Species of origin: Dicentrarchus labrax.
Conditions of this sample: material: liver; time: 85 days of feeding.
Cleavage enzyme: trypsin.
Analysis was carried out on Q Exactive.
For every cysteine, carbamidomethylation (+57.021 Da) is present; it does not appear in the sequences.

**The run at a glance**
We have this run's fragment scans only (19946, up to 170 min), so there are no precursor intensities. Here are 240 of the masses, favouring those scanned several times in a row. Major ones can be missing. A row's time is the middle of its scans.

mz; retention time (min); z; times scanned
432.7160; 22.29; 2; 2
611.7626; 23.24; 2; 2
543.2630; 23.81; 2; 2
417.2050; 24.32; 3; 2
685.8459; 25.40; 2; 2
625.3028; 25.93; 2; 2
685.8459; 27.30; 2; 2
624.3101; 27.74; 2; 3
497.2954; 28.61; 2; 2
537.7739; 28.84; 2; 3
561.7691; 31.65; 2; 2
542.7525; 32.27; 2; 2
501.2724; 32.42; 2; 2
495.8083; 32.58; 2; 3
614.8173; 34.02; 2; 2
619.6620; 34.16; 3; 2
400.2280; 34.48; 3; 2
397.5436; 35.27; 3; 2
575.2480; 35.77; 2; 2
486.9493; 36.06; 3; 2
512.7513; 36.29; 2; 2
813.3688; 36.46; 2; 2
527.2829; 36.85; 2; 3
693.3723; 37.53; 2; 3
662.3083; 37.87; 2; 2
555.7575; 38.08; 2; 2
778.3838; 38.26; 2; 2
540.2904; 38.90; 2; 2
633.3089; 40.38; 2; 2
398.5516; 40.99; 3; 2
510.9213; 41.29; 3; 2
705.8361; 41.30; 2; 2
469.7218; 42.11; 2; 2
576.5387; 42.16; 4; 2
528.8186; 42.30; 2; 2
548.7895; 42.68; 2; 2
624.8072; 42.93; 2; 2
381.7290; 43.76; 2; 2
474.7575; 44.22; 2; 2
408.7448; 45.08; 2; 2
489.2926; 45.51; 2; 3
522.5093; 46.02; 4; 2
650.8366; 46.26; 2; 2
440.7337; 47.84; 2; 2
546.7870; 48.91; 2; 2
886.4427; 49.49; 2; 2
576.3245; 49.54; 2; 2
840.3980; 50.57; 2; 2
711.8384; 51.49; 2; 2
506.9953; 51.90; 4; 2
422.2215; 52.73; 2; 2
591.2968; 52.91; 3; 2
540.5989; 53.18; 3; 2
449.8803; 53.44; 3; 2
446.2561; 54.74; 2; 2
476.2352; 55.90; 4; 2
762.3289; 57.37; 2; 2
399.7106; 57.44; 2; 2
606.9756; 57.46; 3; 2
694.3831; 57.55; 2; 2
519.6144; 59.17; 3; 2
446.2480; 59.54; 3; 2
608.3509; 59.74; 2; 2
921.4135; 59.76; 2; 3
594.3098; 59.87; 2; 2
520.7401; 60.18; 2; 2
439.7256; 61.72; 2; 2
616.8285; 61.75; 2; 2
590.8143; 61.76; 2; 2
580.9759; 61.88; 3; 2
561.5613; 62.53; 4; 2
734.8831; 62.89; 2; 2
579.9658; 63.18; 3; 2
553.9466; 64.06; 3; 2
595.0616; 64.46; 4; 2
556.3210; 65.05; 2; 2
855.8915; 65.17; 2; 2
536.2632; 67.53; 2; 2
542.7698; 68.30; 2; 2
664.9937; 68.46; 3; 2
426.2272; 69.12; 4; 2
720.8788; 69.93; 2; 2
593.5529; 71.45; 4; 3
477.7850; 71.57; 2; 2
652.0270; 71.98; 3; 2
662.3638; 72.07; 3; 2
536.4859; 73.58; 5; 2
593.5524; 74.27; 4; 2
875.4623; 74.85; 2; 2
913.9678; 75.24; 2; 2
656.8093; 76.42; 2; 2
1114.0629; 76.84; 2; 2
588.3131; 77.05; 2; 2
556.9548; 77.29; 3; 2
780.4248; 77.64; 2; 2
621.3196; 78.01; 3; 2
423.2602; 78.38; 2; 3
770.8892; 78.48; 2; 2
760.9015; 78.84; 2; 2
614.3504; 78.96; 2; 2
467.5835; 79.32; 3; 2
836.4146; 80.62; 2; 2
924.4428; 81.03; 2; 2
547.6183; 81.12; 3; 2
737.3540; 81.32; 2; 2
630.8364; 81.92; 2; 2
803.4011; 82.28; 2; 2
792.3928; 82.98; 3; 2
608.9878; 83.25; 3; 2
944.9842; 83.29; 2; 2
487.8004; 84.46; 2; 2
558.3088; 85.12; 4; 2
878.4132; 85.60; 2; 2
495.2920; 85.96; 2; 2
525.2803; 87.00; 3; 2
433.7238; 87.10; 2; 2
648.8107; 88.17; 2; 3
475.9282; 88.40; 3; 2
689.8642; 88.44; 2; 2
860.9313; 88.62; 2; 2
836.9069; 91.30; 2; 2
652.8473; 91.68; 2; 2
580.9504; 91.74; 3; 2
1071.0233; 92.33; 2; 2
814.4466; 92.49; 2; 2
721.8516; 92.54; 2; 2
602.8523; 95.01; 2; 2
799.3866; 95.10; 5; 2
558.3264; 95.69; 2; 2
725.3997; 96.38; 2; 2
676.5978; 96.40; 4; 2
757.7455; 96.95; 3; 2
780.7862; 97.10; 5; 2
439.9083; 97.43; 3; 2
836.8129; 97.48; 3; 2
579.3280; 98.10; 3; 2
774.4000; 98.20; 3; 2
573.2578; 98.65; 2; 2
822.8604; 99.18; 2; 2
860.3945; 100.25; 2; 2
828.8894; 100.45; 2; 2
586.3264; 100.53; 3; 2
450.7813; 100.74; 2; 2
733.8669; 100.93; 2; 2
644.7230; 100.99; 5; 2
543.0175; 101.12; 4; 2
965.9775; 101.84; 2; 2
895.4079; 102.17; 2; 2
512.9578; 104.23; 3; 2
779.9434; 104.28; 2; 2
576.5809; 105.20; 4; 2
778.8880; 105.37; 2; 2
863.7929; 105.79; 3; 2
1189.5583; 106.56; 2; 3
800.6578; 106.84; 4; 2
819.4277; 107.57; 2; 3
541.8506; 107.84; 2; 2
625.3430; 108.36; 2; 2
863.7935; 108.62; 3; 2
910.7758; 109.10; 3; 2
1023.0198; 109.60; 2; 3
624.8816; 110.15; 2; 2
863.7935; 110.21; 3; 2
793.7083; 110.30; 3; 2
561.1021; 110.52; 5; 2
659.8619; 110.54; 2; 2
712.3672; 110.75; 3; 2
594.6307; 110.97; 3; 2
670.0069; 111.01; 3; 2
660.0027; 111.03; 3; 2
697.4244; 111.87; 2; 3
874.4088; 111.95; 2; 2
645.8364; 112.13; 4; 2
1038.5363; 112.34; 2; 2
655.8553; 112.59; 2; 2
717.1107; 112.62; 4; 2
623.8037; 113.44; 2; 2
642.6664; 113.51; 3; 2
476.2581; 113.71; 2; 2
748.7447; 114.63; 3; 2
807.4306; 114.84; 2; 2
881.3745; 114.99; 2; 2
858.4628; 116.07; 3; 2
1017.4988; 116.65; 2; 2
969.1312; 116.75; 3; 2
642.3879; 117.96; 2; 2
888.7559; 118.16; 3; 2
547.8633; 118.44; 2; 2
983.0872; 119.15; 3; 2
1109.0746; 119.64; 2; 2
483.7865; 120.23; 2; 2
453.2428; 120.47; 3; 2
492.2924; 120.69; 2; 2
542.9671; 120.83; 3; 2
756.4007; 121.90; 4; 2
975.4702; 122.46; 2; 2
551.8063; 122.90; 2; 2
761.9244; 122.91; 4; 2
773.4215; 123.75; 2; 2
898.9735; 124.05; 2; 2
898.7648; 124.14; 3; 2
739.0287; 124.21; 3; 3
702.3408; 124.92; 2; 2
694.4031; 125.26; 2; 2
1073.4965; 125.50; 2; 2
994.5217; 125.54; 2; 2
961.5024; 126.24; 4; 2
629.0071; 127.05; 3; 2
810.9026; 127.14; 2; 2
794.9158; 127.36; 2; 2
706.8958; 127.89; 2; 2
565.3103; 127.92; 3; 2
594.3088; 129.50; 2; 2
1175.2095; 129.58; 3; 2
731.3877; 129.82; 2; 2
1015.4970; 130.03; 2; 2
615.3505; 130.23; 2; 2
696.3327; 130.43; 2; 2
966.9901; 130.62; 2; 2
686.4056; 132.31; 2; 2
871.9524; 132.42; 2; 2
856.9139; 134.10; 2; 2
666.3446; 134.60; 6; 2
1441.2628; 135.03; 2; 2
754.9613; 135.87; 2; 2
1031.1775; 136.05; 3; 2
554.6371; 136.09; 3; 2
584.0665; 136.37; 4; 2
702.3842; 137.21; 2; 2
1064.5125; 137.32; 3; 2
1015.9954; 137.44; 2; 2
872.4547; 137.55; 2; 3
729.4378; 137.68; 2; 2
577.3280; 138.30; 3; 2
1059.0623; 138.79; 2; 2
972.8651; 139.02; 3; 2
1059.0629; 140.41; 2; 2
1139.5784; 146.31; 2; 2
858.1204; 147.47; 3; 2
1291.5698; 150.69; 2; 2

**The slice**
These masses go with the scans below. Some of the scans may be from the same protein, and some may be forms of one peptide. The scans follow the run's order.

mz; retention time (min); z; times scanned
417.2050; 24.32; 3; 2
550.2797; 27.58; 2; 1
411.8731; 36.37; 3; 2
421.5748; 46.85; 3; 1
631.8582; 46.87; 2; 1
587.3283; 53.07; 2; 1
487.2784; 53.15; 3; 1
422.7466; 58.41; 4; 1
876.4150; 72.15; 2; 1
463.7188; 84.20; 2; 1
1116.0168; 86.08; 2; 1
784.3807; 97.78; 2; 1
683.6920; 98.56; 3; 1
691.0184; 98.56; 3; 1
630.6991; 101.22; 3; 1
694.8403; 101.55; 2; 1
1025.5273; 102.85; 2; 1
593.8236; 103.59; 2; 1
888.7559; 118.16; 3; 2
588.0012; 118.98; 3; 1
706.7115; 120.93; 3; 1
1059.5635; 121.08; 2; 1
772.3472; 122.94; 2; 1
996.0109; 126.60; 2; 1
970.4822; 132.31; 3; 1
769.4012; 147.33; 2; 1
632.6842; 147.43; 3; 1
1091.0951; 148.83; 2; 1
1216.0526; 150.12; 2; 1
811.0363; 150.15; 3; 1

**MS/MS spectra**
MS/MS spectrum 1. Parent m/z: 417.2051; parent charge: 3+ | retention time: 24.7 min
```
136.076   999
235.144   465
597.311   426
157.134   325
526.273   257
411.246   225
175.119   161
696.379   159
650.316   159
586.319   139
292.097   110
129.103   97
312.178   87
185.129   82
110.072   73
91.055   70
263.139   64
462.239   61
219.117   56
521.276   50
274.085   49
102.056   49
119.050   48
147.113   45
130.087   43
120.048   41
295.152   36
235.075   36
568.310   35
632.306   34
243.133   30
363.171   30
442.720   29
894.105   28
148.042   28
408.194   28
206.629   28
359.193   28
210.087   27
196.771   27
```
Best hit: YVGSM(+15.99)VADVHR 0.99
From: Fructose-1,6-bisphosphatase 1 (fbp1b, A0A8C4GRA8)
Peak identities:
175.119	y(1)
312.178	y(2)
411.246	y(3)
526.273	y(4)
597.311	y(5)
696.379	y(6)
263.139	b(2)
295.152	y(2)-NH3
235.144	a(2)
235.075	SM(+15.99) internal
274.085	GSM(+15.99)-H2O internal
292.097	GSM(+15.99) internal
110.072	immonium H
136.076	immonium Y

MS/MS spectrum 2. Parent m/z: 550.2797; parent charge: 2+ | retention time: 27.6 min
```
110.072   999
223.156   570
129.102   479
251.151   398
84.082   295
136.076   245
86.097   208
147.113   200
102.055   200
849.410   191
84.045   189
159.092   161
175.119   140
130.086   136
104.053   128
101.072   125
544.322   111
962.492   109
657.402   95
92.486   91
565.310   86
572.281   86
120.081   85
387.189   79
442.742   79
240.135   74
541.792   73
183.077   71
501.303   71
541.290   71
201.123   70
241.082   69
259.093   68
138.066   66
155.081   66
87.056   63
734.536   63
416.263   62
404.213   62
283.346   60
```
Best hit: HLSLNMQEK 0.99
From: Structural maintenance of chromosomes protein (A0A8C4HSG1)
Peak identities:
147.113	y(1)
404.213	y(3)
849.410	y(7)
962.492	y(8)
251.151	b(2)
565.310	b(5)
129.102	y(1)-H2O
130.086	y(1)-NH3
387.189	y(3)-NH3
223.156	a(2)
201.123	LS internal
84.045	immonium E-H2O
84.082	immonium K-NH3
86.097	immonium L/I
87.056	immonium N
101.072	immonium Q
102.055	immonium E
104.053	immonium M
110.072	immonium H

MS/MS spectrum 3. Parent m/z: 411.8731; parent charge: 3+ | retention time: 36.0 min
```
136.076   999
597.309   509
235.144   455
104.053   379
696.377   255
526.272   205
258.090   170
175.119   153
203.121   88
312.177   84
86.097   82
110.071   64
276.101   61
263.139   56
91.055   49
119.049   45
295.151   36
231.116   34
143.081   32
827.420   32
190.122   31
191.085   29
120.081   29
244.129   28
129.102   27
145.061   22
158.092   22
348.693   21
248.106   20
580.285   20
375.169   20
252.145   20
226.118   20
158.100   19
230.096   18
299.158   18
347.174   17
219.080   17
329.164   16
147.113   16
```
Compared with scan 1, this peptide measures about 16.00 Da lighter. Shared peaks include scan 1's b(2), y(1), y(2), y(4), y(5) and y(6).
Best hit: YVGSMVADVHR 0.99
From: Fructose-1,6-bisphosphatase 1 (fbp1b, A0A8C4GRA8)
Peak identities:
175.119	y(1)
312.177	y(2)
526.272	y(4)
597.309	y(5)
299.158	y(5)^2
696.377	y(6)
348.693	y(6)^2
827.420	y(7)
263.139	b(2)
158.092	y(1)-NH3
295.151	y(2)-NH3
580.285	y(5)-NH3
235.144	a(2)
145.061	GS internal
191.085	SM-CO internal
203.121	MV-CO internal
219.080	SM internal
226.118	VGS-H2O internal
231.116	MV internal
244.129	VGS internal
258.090	GSM-H2O internal
276.101	GSM internal
375.169	VGSM internal
104.053	immonium M
110.071	immonium H
136.076	immonium Y

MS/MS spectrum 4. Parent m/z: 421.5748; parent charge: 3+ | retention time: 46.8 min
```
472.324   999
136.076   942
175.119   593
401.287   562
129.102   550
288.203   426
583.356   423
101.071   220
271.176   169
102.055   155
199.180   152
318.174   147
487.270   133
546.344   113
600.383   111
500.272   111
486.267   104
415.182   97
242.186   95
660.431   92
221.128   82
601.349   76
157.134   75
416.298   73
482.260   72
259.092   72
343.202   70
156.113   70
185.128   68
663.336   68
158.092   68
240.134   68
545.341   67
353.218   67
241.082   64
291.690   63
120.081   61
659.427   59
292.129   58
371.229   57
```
Best hit: LKEEYQALIR 0.98
From: Ubiquitin-fold modifier-conjugating enzyme 1 (ufc1, A0A8P4K7S6)
Peak identities:
175.119	y(1)
288.203	y(2)
401.287	y(3)
472.324	y(4)
600.383	y(5)
242.186	b(2)
371.229	b(3)
500.272	b(4)
663.336	b(5)
158.092	y(1)-NH3
271.176	y(2)-NH3
583.356	y(5)-NH3
353.218	b(3)-H2O
482.260	b(4)-H2O
157.134	AL-CO internal
185.128	AL internal
241.082	EE-H2O internal
259.092	EE internal
292.129	YQ internal
101.071	immonium Q
102.055	immonium E
136.076	immonium Y

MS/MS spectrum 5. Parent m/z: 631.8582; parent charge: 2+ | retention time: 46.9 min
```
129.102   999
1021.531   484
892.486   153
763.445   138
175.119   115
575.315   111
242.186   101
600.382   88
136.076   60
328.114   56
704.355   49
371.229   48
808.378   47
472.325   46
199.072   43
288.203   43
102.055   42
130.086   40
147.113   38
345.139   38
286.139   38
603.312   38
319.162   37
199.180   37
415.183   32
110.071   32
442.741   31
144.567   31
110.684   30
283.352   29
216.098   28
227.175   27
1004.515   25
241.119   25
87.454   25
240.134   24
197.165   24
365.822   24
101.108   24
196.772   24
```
The same neutral mass as scan 4, in a different charge state and at about the same time. Shared peaks include that scan's b(2), b(3), y(1), y(2), y(4) and y(5).
Best hit: LKEEYQALIR 0.99
From: Ubiquitin-fold modifier-conjugating enzyme 1 (ufc1, A0A8P4K7S6)
Peak identities:
175.119	y(1)
288.203	y(2)
472.325	y(4)
600.382	y(5)
763.445	y(6)
892.486	y(7)
1021.531	y(8)
575.315	y(9)^2
242.186	b(2)
371.229	b(3)
199.180	LI-CO internal
227.175	LI internal
101.108	immonium K
102.055	immonium E
136.076	immonium Y

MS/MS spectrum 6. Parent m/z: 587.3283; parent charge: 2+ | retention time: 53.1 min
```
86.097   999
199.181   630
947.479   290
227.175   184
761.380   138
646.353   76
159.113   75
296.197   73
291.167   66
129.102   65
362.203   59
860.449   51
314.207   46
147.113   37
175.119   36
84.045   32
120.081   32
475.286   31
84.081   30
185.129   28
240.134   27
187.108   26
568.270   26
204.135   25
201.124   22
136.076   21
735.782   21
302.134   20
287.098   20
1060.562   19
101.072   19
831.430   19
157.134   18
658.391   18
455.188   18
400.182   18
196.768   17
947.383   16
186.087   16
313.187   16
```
Best hit: IISVDGNLASGK 0.99
From: NADH dehydrogenase [ubiquinone] 1 alpha subcomplex subunit 10, mitochondrial (ndufa10, A0A8P4GQC3)
Peak identities:
147.113	y(1)
204.135	y(2)
291.167	y(3)
362.203	y(4)
475.286	y(5)
646.353	y(7)
761.380	y(8)
860.449	y(9)
947.479	y(10)
1060.562	y(11)
227.175	b(2)
314.207	b(3)
129.102	y(1)-H2O
187.108	y(2)-NH3
296.197	b(3)-H2O
199.181	a(2)
157.134	LA-CO internal
185.129	LA internal
201.124	IS internal
287.098	DGN internal
302.134	SVD internal
400.182	DGNL internal
84.081	immonium K-NH3
86.097	immonium L/I

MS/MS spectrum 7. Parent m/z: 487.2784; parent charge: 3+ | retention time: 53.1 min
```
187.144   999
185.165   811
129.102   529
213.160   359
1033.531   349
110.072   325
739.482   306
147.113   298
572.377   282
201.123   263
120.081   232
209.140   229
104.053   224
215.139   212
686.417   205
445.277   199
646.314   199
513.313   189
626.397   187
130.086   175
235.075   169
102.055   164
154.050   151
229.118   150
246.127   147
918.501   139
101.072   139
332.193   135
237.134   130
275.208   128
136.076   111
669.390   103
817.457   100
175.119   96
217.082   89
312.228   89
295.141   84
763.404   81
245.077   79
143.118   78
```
Best hit: VLTIDTMNPTVKK 0.99
From: alanine transaminase (gpt, A0A8C4HGV0)
Peak identities:
147.113	y(1)
275.208	y(2)
572.377	y(5)
686.417	y(6)
817.457	y(7)
918.501	y(8)
1033.531	y(9)
213.160	b(2)
129.102	y(1)-H2O
130.086	y(1)-NH3
669.390	y(6)-NH3
185.165	a(2)
104.053	immonium M

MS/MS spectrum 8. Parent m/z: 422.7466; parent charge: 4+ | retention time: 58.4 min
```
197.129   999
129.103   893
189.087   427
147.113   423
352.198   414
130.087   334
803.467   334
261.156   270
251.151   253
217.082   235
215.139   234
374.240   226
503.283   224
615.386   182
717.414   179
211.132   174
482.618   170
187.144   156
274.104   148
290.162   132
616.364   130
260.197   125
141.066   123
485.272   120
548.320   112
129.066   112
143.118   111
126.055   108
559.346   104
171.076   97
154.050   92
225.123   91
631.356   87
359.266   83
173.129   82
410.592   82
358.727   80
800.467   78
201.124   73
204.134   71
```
Best hit: ELSEGIKKPFAEVIK 0.99
From: alanine transaminase (gpt, A0A8C4HGV0)
Peak identities:
147.113	y(1)
260.197	y(2)
359.266	y(3)
559.346	y(5)
803.467	y(7)
615.386	y(11)^2
410.592	y(11)^3
482.618	y(13)^3
129.103	y(1)-H2O
130.087	y(1)-NH3
225.123	b(2)-H2O
215.139	a(2)
274.104	SEG internal
Likely interfering peptide: HLTPVTLELGGK/3 at m/z 422.25, with y(2) 204.134, b(2) 251.151, y(3) 261.156, b(3) 352.198, y(4) 374.240, y(5) 503.283, b(5) 548.320, y(6) 616.364, y(7) 717.414

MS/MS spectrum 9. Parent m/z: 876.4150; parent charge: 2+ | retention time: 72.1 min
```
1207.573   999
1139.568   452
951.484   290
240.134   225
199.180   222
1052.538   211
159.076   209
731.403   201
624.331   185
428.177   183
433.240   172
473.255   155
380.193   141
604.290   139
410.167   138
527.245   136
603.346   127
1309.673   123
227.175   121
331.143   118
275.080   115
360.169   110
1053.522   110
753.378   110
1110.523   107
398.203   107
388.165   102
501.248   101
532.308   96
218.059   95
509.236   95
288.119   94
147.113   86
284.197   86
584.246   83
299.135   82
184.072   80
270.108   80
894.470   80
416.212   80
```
Best hit: GTVSAEPGGGWEGTATFK 0.90
From: WW domain binding protein 2 (wbp2, A0A8C4GH18)
Peak identities:
147.113	y(1)
624.331	y(6)
753.378	y(7)
1110.523	y(11)
1207.573	y(12)
604.290	y(12)^2
159.076	b(2)
416.212	b(5)
240.134	b(3)-H2O
398.203	b(5)-H2O
270.108	SAE-H2O internal
288.119	SAE internal
584.246	PGGGWE internal

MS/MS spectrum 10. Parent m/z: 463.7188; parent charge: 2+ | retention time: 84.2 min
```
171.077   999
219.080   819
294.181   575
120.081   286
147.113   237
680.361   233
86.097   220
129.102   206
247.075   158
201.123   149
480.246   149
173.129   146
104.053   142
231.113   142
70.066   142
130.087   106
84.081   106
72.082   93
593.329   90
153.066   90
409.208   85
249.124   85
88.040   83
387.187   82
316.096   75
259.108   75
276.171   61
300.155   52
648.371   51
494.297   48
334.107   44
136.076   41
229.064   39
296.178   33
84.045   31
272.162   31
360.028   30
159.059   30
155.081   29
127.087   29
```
Best hit: DMSLADFK 0.99
From: Thioredoxin-dependent peroxide reductase, mitochondrial (A0A8C4GLM6)
Peak identities:
147.113	y(1)
294.181	y(2)
409.208	y(3)
480.246	y(4)
593.329	y(5)
680.361	y(6)
247.075	b(2)
334.107	b(3)
129.102	y(1)-H2O
130.087	y(1)-NH3
276.171	y(2)-H2O
229.064	b(2)-H2O
316.096	b(3)-H2O
88.040	a(1)
219.080	a(2)
173.129	SL-CO internal
201.123	SL internal
272.162	SLA internal
300.155	LAD internal
387.187	SLAD internal
84.081	immonium K-NH3
86.097	immonium L/I
104.053	immonium M
120.081	immonium F

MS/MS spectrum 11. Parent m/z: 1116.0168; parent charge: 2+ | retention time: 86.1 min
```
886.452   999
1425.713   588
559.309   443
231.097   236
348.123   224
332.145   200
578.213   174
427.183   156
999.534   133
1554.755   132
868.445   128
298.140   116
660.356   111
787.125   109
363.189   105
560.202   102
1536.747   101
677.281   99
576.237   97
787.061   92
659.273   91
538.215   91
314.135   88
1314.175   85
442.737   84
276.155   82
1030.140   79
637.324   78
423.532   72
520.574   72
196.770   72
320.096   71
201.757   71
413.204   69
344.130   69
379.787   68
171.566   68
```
Best hit: TETMDVEPAEEIPETPVSEK 0.99
From: Nucleolar protein 56 (nop56, A0A8C4IQB0)
Peak identities:
276.155	y(2)
363.189	y(3)
559.309	y(5)
660.356	y(6)
886.452	y(8)
999.534	y(9)
1425.713	y(13)
1554.755	y(14)
231.097	b(2)
332.145	b(3)
578.213	b(5)
677.281	b(6)
868.445	y(8)-H2O
1536.747	y(14)-H2O
314.135	b(3)-H2O
560.202	b(5)-H2O
659.273	b(6)-H2O
298.140	EPA internal
348.123	TMD internal
413.204	PVSE internal
427.183	EPAE internal
637.324	PAEEIP internal

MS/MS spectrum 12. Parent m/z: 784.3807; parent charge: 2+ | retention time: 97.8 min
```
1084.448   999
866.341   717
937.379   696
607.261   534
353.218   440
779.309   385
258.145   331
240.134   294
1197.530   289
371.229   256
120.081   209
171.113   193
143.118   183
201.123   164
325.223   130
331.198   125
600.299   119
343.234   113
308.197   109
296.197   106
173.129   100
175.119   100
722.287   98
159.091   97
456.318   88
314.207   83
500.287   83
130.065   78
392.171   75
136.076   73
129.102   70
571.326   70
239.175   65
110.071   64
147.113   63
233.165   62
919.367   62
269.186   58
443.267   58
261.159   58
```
Best hit: GISLLFASGDSGAGCR 0.99
From: Tripeptidyl-peptidase 1 (tpp1, A0A8C4H687)
Peak identities:
175.119	y(1)
392.171	y(3)
607.261	y(6)
722.287	y(7)
779.309	y(8)
866.341	y(9)
937.379	y(10)
1084.448	y(11)
1197.530	y(12)
171.113	b(2)
258.145	b(3)
371.229	b(4)
919.367	y(10)-H2O
240.134	b(3)-H2O
353.218	b(4)-H2O
143.118	a(2)
343.234	a(4)
173.129	IS-CO internal
201.123	IS internal
233.165	LF-CO internal
261.159	LF internal
296.197	ISL-H2O internal
314.207	ISL internal
120.081	immonium F

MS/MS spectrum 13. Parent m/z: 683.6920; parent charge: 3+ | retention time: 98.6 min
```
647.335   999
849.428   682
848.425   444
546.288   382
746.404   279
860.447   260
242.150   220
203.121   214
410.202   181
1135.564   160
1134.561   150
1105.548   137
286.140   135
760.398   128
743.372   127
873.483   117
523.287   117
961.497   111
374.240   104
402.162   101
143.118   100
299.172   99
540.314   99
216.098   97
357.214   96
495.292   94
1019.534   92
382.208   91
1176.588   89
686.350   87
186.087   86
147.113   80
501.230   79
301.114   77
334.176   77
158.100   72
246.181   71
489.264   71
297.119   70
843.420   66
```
Best hit: AGIANLYGIAGSTNVTGDQVK 0.99
From: Fructose-1,6-bisphosphatase 1 (fbp1b, A0A8C4GRA8)
Peak identities:
147.113	y(1)
246.181	y(2)
374.240	y(3)
489.264	y(4)
546.288	y(5)
647.335	y(6)
746.404	y(7)
860.447	y(8)
961.497	y(9)
1105.548	y(11)
1176.588	y(12)
242.150	b(3)
540.314	b(6)
760.398	b(8)
873.483	b(9)
357.214	y(3)-NH3
843.420	y(8)-NH3
410.202	b(5)-NH3
523.287	b(6)-NH3
686.350	b(7)-NH3
743.372	b(8)-NH3
186.087	AN internal
216.098	TN internal
299.172	IAN internal
301.114	GDQ internal
334.176	LYG internal
402.162	TGDQ internal

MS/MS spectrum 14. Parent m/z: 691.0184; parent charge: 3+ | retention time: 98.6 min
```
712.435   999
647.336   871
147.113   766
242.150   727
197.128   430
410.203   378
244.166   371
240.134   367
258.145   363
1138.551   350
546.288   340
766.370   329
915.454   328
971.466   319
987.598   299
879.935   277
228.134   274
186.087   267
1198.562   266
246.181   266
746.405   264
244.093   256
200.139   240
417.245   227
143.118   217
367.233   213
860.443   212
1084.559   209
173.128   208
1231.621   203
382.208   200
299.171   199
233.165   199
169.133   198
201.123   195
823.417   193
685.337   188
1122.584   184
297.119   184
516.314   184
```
Best hit: none found

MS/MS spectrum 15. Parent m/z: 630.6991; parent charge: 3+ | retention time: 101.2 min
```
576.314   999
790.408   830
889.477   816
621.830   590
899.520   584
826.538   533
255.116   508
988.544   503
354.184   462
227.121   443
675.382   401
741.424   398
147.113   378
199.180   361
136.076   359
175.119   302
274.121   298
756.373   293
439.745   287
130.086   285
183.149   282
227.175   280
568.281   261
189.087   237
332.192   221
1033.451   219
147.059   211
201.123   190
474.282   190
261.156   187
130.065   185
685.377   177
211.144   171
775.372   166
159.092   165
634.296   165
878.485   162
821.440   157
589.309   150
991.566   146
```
Best hit: KTGGLGNIHIPLLSDLNK 0.90
From: Thioredoxin-dependent peroxide reductase, mitochondrial (A0A8C4GLM6)
Peak identities:
147.113	y(1)
261.156	y(2)
899.520	y(8)
741.424	b(8)
878.485	b(9)
439.745	b(9)^2
991.566	b(10)
130.086	y(1)-NH3

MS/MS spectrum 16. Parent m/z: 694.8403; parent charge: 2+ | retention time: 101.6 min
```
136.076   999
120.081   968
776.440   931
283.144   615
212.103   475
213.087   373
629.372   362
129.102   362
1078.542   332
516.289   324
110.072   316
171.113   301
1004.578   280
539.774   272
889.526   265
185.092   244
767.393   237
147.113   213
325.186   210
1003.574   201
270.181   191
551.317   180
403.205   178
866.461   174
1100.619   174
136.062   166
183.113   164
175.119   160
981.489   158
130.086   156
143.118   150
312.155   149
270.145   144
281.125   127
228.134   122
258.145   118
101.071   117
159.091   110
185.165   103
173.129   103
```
Best hit: FYPDVSEYLQK 0.99
From: Fructose-1,6-bisphosphatase 1 (fbp1b, A0A8C4GRA8)
Peak identities:
147.113	y(1)
551.317	y(4)
767.393	y(6)
866.461	y(7)
981.489	y(8)
1078.542	y(9)
539.774	y(9)^2
129.102	y(1)-H2O
130.086	y(1)-NH3
258.145	y(2)-NH3
283.144	a(2)
312.155	PDV internal
101.071	immonium Q
120.081	immonium F
136.076	immonium Y

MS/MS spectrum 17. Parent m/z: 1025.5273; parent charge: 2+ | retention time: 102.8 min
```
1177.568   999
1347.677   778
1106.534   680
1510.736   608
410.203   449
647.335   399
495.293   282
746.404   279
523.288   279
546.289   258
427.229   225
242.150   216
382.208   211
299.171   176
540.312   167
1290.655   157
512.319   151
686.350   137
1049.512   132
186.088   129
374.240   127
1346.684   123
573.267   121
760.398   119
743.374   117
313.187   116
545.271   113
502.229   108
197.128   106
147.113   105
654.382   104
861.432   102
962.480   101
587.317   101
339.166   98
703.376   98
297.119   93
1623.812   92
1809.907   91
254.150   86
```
Compared with scan 13, the neutral mass is about 0.99 Da heavier. The peaks in common include scan 13's b(3), b(6), b(8), y(1), y(3), y(5), y(6) and y(7). Moved by the same mass: that scan's y(8) to 861.432, y(9) to 962.480, y(11) to 1106.534, y(12) to 1177.568.
Best hit: AGIANLYGIAGSTN(+0.98)VTGDQVK 0.99
From: Fructose-1,6-bisphosphatase 1 (fbp1b, A0A8C4GRA8)
Peak identities:
147.113	y(1)
374.240	y(3)
546.289	y(5)
647.335	y(6)
746.404	y(7)
861.432	y(8)
962.480	y(9)
1049.512	y(10)
1106.534	y(11)
1177.568	y(12)
1290.655	y(13)
1347.677	y(14)
1510.736	y(15)
1623.812	y(16)
242.150	b(3)
313.187	b(4)
427.229	b(5)
540.312	b(6)
703.376	b(7)
760.398	b(8)
410.203	b(5)-NH3
523.288	b(6)-NH3
686.350	b(7)-NH3
743.374	b(8)-NH3
512.319	a(6)
186.088	AN internal
299.171	IAN internal

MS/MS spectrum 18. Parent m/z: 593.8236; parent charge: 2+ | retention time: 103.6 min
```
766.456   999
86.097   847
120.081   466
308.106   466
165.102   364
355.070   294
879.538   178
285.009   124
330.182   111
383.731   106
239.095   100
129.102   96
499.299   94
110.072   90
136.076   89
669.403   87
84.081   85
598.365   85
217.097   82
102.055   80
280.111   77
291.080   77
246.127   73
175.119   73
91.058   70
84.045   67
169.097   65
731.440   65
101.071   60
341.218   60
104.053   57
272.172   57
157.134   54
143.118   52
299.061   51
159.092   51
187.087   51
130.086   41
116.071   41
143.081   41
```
Best hit: FCLPAVLNPR 0.99
From: von Willebrand factor A domain-containing protein 5A (A0A8P4GGA4)
Peak identities:
175.119	y(1)
272.172	y(2)
499.299	y(4)
598.365	y(5)
669.403	y(6)
766.456	y(7)
383.731	y(7)^2
879.538	y(8)
308.106	b(2)
280.111	a(2)
169.097	PA internal
86.097	immonium L/I
120.081	immonium F

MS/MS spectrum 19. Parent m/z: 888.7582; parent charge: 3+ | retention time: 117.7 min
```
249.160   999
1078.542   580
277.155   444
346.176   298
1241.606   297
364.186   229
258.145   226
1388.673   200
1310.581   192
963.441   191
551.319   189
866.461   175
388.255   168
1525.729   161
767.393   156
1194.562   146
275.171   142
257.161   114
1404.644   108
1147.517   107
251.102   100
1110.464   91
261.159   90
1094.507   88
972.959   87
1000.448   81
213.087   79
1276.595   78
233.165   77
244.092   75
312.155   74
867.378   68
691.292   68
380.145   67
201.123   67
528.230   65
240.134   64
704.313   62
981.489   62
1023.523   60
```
Compared with scan 16, this peptide measures about 1275.59 Da heavier. The peaks in common include that scan's y(4), y(6), y(7), y(8) and y(9).
Best hit: IYSLNEGYAQHFYPDVSEYLQK 0.99
From: Fructose-1,6-bisphosphatase 1 (fbp1b, A0A8C4GRA8)
Peak identities:
275.171	y(2)
388.255	y(3)
551.319	y(4)
767.393	y(6)
866.461	y(7)
981.489	y(8)
1078.542	y(9)
1241.606	y(10)
1388.673	y(11)
1525.729	y(12)
972.959	y(16)^2
1094.507	y(18)^2
1194.562	y(20)^2
277.155	b(2)
364.186	b(3)
1276.595	b(11)
257.161	y(2)-H2O
258.145	y(2)-NH3
346.176	b(3)-H2O
249.160	a(2)
201.123	SL internal
213.087	PD internal
244.092	NE internal
251.102	YS internal
312.155	PDV internal
380.145	SEY internal
528.230	PDVSE internal
691.292	PDVSEY internal

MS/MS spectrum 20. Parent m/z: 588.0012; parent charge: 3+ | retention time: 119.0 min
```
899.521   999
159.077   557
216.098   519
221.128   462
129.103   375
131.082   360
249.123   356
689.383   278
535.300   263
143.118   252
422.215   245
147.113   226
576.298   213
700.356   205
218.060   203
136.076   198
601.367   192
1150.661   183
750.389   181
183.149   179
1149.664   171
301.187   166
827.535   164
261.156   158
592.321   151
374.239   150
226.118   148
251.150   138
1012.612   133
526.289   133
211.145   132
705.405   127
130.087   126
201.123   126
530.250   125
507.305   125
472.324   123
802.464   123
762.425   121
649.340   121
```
Against scan 15, the neutral mass is about 128.09 Da lighter. The peaks in common include that scan's y(1), y(2) and y(8). Moved by the same mass: that scan's b(9) to 750.389 (b(8) here).
Best hit: TGGLGNIHIPLLSDLNK 0.99
From: Thioredoxin-dependent peroxide reductase, mitochondrial (A0A8C4GLM6)
Peak identities:
147.113	y(1)
261.156	y(2)
131.082	y(2)^2
374.239	y(3)
576.298	y(5)
689.383	y(6)
802.464	y(7)
899.521	y(8)
1012.612	y(9)
1149.664	y(10)
159.077	b(2)
216.098	b(3)
750.389	b(8)
129.103	y(1)-H2O
130.087	y(1)-NH3
183.149	IP-CO internal
201.123	LS internal
211.145	IP internal
251.150	IH internal
422.215	GNIH internal
526.289	PLLSD internal
1150.661	y(10) 13C

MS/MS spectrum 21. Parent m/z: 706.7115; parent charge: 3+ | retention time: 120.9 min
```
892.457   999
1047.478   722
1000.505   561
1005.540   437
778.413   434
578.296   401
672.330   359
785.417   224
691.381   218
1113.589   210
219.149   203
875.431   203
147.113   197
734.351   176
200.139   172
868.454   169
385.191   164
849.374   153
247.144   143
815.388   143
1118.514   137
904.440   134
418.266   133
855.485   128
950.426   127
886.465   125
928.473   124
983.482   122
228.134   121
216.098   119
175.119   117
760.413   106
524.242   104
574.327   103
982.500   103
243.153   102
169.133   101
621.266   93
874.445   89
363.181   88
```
Best hit: KAQGTGELTNLLNSICTAVK 0.99
From: Fructose-1,6-bisphosphatase 1 (fbp1b, A0A8C4GRA8)
Peak identities:
147.113	y(1)
418.266	y(4)
578.296	y(5)
691.381	y(6)
778.413	y(7)
892.457	y(8)
1005.540	y(9)
200.139	b(2)
672.330	b(7)
785.417	b(8)
886.465	b(9)
1000.505	b(10)
1113.589	b(11)
874.445	y(8)-H2O
875.431	y(8)-NH3
868.454	b(9)-H2O
982.500	b(10)-H2O
983.482	b(10)-NH3
928.473	b(18)-NH3^2
216.098	TN internal
228.134	NL internal

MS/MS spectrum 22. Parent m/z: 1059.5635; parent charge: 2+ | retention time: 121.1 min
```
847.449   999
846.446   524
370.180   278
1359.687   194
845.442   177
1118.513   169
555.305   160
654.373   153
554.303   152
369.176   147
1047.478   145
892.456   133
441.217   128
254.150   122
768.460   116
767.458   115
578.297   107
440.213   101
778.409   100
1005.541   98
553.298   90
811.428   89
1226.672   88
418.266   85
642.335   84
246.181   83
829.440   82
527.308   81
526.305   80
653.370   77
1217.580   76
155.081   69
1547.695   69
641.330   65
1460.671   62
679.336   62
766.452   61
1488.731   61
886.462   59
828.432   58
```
Same neutral mass as scan 21, in a different charge state and at about the same time. Shared peaks include that scan's b(9), y(4), y(5), y(7), y(8) and y(9).
Best hit: KAQGTGELTNLLNSICTAVK 0.90
From: Fructose-1,6-bisphosphatase 1 (fbp1b, A0A8C4GRA8)
Peak identities:
246.181	y(2)
418.266	y(4)
578.297	y(5)
778.409	y(7)
892.456	y(8)
1005.541	y(9)
886.462	b(9)
1226.672	b(12)

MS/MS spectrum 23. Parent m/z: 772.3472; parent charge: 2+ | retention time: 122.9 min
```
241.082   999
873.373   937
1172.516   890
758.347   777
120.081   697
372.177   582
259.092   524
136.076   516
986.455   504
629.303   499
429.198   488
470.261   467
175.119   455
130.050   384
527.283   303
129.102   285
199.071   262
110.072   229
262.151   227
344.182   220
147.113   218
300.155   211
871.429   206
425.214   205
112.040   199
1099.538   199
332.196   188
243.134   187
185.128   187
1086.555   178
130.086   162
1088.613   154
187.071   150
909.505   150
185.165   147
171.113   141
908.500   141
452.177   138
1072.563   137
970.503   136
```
Best hit: (+42.01)-SEIGEIDEGFYSR 0.99
From: E1 ubiquitin-activating enzyme (uba7, A0A8C4IJF9)
Peak identities:
175.119	y(1)
262.151	y(2)
425.214	y(3)
629.303	y(5)
758.347	y(6)
873.373	y(7)
986.455	y(8)
1172.516	y(10)
130.050	b(1)
259.092	b(2)
372.177	b(3)
429.198	b(4)
241.082	b(2)-H2O
344.182	a(3)
171.113	IG internal
187.071	GE internal
243.134	EI internal
300.155	EIG internal
120.081	immonium F
136.076	immonium Y

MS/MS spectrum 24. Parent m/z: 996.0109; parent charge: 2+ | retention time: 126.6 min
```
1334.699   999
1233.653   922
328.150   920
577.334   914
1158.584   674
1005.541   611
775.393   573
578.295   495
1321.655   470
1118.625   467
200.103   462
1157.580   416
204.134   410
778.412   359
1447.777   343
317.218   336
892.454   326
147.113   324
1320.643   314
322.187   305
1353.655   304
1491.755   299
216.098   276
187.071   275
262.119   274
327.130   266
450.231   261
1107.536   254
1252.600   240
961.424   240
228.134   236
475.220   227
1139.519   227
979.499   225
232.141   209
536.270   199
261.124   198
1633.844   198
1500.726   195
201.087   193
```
Relative to scan 22, the neutral mass is about 127.11 Da lighter. Shared peaks include scan 22's y(5), y(7), y(8) and y(9).
Best hit: AQGTGELTN(+0.98)LLNSICTAVK 0.99
From: Fructose-1,6-bisphosphatase 1 (fbp1b, A0A8C4GRA8)
Peak identities:
147.113	y(1)
317.218	y(3)
578.295	y(5)
778.412	y(7)
892.454	y(8)
1005.541	y(9)
1118.625	y(10)
1233.653	y(11)
1334.699	y(12)
1447.777	y(13)
1633.844	y(15)
200.103	b(2)
216.098	GTG internal

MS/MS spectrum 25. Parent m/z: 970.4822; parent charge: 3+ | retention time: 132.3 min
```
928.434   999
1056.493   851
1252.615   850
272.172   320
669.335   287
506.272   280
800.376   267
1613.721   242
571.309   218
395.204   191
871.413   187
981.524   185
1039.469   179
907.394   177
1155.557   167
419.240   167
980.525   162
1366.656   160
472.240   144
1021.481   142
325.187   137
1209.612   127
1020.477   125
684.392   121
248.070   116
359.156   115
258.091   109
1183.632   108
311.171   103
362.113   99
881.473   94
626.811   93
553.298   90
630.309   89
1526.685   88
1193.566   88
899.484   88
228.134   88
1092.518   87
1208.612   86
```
Best hit: LTEQVLNTVQGISCNPVQGAMYSFPR 0.99
From: alanine transaminase (gpt, A0A8C4HGV0)
Peak identities:
272.172	y(2)
419.240	y(3)
506.272	y(4)
669.335	y(5)
800.376	y(6)
871.413	y(7)
928.434	y(8)
1056.493	y(9)
1155.557	y(10)
1252.615	y(11)
626.811	y(11)^2
1366.656	y(12)
1526.685	y(13)
1613.721	y(14)
472.240	b(4)
571.309	b(5)
684.392	b(6)
899.484	b(8)
1183.632	b(11)
1039.469	y(9)-NH3
553.298	b(5)-H2O
881.473	b(8)-H2O
981.524	b(9)-NH3
228.134	QV internal
248.070	SC internal
311.171	NPV internal
325.187	PVQ internal
359.156	TEQ internal
362.113	SCN internal

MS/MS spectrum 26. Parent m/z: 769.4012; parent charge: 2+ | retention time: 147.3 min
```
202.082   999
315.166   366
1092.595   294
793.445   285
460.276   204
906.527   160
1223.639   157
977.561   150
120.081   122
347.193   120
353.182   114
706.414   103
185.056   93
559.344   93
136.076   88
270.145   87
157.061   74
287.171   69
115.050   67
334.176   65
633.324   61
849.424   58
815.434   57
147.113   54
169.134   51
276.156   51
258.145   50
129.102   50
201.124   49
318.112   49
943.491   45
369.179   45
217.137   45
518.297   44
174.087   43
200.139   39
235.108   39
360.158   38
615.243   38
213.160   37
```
Best hit: SNLMDAISFVLAEK 0.99
From: Structural maintenance of chromosomes protein (A0A8C4HSG1)
Peak identities:
147.113	y(1)
276.156	y(2)
347.193	y(3)
460.276	y(4)
559.344	y(5)
706.414	y(6)
793.445	y(7)
906.527	y(8)
977.561	y(9)
1092.595	y(10)
1223.639	y(11)
202.082	b(2)
315.166	b(3)
129.102	y(1)-H2O
258.145	y(2)-H2O
185.056	b(2)-NH3
615.243	b(6)-NH3
174.087	a(2)
287.171	a(3)
201.124	IS internal
213.160	VL internal
235.108	SF internal
318.112	MDA internal
334.176	SFV internal
360.158	LMD internal
120.081	immonium F

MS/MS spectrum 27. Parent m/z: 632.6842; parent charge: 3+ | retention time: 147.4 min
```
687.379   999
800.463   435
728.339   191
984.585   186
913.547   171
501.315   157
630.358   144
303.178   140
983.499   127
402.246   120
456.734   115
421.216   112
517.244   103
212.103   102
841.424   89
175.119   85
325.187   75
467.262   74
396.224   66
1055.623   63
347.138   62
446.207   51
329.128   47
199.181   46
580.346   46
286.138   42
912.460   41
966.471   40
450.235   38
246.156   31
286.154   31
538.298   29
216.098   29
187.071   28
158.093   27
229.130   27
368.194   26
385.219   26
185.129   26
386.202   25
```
Best hit: MSQVAPNLAALIGEVVGAR 0.99
From: Nucleolar protein 56 (nop56, A0A8C4IQB0)
Peak identities:
175.119	y(1)
246.156	y(2)
303.178	y(3)
402.246	y(4)
501.315	y(5)
630.358	y(6)
687.379	y(7)
800.463	y(8)
913.547	y(9)
984.585	y(10)
1055.623	y(11)
347.138	b(3)
446.207	b(4)
517.244	b(5)
728.339	b(7)
841.424	b(8)
912.460	b(9)
983.499	b(10)
158.093	y(1)-NH3
229.130	y(2)-NH3
286.154	y(3)-NH3
385.219	y(4)-NH3
329.128	b(3)-H2O
966.471	b(10)-NH3
185.129	LA internal
187.071	GE internal
212.103	PN internal
216.098	SQ internal
286.138	GEV internal
325.187	PNL internal
386.202	SQVA internal
396.224	QVAP internal
467.262	PNLAA internal
580.346	PNLAAL internal

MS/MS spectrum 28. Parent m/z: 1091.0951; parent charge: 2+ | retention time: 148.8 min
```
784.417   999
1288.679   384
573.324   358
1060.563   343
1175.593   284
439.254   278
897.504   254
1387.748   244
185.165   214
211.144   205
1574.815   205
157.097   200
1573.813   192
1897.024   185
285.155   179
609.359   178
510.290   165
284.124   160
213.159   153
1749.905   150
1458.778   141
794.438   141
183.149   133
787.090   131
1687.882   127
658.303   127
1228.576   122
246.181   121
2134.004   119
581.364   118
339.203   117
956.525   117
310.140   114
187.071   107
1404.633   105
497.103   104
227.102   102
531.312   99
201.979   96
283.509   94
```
Best hit: GVQPLLDAVLDYLPNPTEVK 0.99
From: Elongation factor G, mitochondrial (GFM1, A0A8P4JZC3)
Peak identities:
246.181	y(2)
573.324	y(5)
784.417	y(7)
897.504	y(8)
1060.563	y(9)
1175.593	y(10)
1288.679	y(11)
1387.748	y(12)
1458.778	y(13)
1573.813	y(14)
1897.024	y(17)
157.097	b(2)
285.155	b(3)
794.438	b(8)
183.149	PL-CO internal
185.165	VL-CO internal
187.071	DA internal
211.144	PL internal
213.159	VL internal
339.203	QPL internal
439.254	PLLD internal
510.290	PLLDA internal
609.359	PLLDAV internal
1574.815	y(14) 13C

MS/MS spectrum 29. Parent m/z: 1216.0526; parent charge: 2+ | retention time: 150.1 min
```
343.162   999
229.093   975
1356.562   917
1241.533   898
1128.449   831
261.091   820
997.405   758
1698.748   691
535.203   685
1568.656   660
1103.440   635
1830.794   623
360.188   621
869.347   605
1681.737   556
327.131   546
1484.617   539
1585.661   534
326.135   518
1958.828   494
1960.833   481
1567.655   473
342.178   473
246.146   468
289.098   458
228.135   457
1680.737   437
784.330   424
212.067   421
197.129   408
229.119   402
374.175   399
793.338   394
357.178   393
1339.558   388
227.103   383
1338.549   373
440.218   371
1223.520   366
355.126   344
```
Best hit: EENLDMHQMLDQTLMELNNL 0.99
From: a variant or close relative of Tropomyosin 4 (TPM4, A0A8P4K731)
Peak identities:
246.146	y(2)
360.188	y(3)
869.347	b(7)
997.405	b(8)
1128.449	b(9)
1241.533	b(10)
1356.562	b(11)
1484.617	b(12)
1585.661	b(13)
793.338	b(13)^2
1698.748	b(14)
1958.828	b(16)
228.135	y(2)-H2O
229.119	y(2)-NH3
342.178	y(3)-H2O
343.162	y(3)-NH3
355.126	b(3)-H2O
1223.520	b(10)-H2O
1338.549	b(11)-H2O
1567.655	b(13)-H2O
784.330	b(13)-H2O^2
1680.737	b(14)-H2O
1681.737	b(14)-NH3
229.093	NN internal
261.091	ME internal
357.178	ENL internal
374.175	LME internal
1339.558	b(11)-H2O 13C
1568.656	b(13)-H2O 13C

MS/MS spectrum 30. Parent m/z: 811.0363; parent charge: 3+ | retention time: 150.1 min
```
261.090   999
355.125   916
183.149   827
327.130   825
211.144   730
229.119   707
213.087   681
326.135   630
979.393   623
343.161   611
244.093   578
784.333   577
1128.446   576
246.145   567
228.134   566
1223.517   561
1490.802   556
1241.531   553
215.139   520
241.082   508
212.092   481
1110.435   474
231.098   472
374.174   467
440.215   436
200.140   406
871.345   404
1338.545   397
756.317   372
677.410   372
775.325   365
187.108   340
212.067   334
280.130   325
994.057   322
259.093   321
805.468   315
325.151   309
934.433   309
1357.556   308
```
The same neutral mass as scan 29, in a different charge state and at about the same time. The peaks in common include scan 29's b(9), b(10) and y(2).
Best hit: EENLDMHQMLDQTLMELNNL 0.60 / something else 0.40
From: a variant or close relative of Tropomyosin 4 (TPM4, A0A8P4K731), if the peptide is right
Peak identities:
246.145	y(2)
259.093	b(2)
1128.446	b(9)
1241.531	b(10)
228.134	y(2)-H2O
229.119	y(2)-NH3
343.161	y(3)-NH3
241.082	b(2)-H2O
355.125	b(3)-H2O
979.393	b(8)-H2O
1110.435	b(9)-H2O
1223.517	b(10)-H2O
1338.545	b(11)-H2O
784.333	b(13)-H2O^2
231.098	a(2)
374.174	LME internal

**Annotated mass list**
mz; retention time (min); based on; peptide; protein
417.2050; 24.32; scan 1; YVGSM(+15.99)VADVHR; fbp1b
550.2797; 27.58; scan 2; HLSLNMQEK; Structural maintenance of chromosomes protein (A0A8C4HSG1)
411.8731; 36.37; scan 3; YVGSMVADVHR; fbp1b
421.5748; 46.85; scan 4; LKEEYQALIR; ufc1
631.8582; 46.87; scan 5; LKEEYQALIR; ufc1
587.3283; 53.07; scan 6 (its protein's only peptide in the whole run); IISVDGNLASGK; ndufa10 (rests on one peptide)
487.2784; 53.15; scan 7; VLTIDTMNPTVKK; gpt
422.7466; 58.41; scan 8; ELSEGIKKPFAEVIK; gpt
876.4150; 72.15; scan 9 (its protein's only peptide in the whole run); GTVSAEPGGGWEGTATFK; wbp2 (rests on one peptide)
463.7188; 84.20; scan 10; DMSLADFK; Thioredoxin-dependent peroxide reductase, mitochondrial (A0A8C4GLM6)
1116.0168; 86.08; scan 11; TETMDVEPAEEIPETPVSEK; nop56
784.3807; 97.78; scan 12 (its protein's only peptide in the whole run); GISLLFASGDSGAGCR; tpp1 (rests on one peptide)
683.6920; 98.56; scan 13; AGIANLYGIAGSTNVTGDQVK; fbp1b
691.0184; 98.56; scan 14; unknown; -
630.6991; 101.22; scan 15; KTGGLGNIHIPLLSDLNK; Thioredoxin-dependent peroxide reductase, mitochondrial (A0A8C4GLM6)
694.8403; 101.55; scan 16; FYPDVSEYLQK; fbp1b
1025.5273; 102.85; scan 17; AGIANLYGIAGSTN(+0.98)VTGDQVK; fbp1b
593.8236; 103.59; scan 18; FCLPAVLNPR; von Willebrand factor A domain-containing protein 5A (A0A8P4GGA4)
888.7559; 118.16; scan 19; IYSLNEGYAQHFYPDVSEYLQK; fbp1b
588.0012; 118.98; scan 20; TGGLGNIHIPLLSDLNK; Thioredoxin-dependent peroxide reductase, mitochondrial (A0A8C4GLM6)
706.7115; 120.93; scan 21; KAQGTGELTNLLNSICTAVK; fbp1b
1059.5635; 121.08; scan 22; KAQGTGELTNLLNSICTAVK; fbp1b
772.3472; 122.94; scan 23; (+42.01)-SEIGEIDEGFYSR; uba7
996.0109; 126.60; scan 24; AQGTGELTN(+0.98)LLNSICTAVK; fbp1b
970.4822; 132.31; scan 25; LTEQVLNTVQGISCNPVQGAMYSFPR; gpt
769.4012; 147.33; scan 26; SNLMDAISFVLAEK; Structural maintenance of chromosomes protein (A0A8C4HSG1)
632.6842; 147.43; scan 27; MSQVAPNLAALIGEVVGAR; nop56
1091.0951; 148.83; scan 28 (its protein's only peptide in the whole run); GVQPLLDAVLDYLPNPTEVK; GFM1 (rests on one peptide)
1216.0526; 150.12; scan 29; EENLDMHQMLDQTLMELNNL; a variant or close relative of TPM4
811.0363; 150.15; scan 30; EENLDMHQMLDQTLMELNNL (uncertain); a variant or close relative of TPM4, if the peptide is right

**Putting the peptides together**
- Scans 1, 3, 13, 16, 17, 19, 21, 22 and 24: 6 peptides of Fructose-1,6-bisphosphatase 1 (fbp1b, A0A8C4GRA8). These scans cover residues 24-43, 52-72, 209-230 and 245-255 of its 337 residues.
- Scans 2 and 26: 2 peptides of Structural maintenance of chromosomes protein (A0A8C4HSG1). These scans cover residues 39-52 and 726-734 of its 1232 residues.
- Scans 7, 8 and 25: 3 peptides of alanine transaminase (gpt, A0A8C4HGV0). These scans cover residues 98-110, 129-143 and 469-494 of its 573 residues.
- Scans 10, 15 and 20: 3 peptides of Thioredoxin-dependent peroxide reductase, mitochondrial (A0A8C4GLM6). These scans cover residues 72-79 and 137-154 of its 243 residues.
- Scans 11 and 27: 2 peptides of Nucleolar protein 56 (nop56, A0A8C4IQB0). These scans cover residues 290-308 and 546-565 of its 576 residues.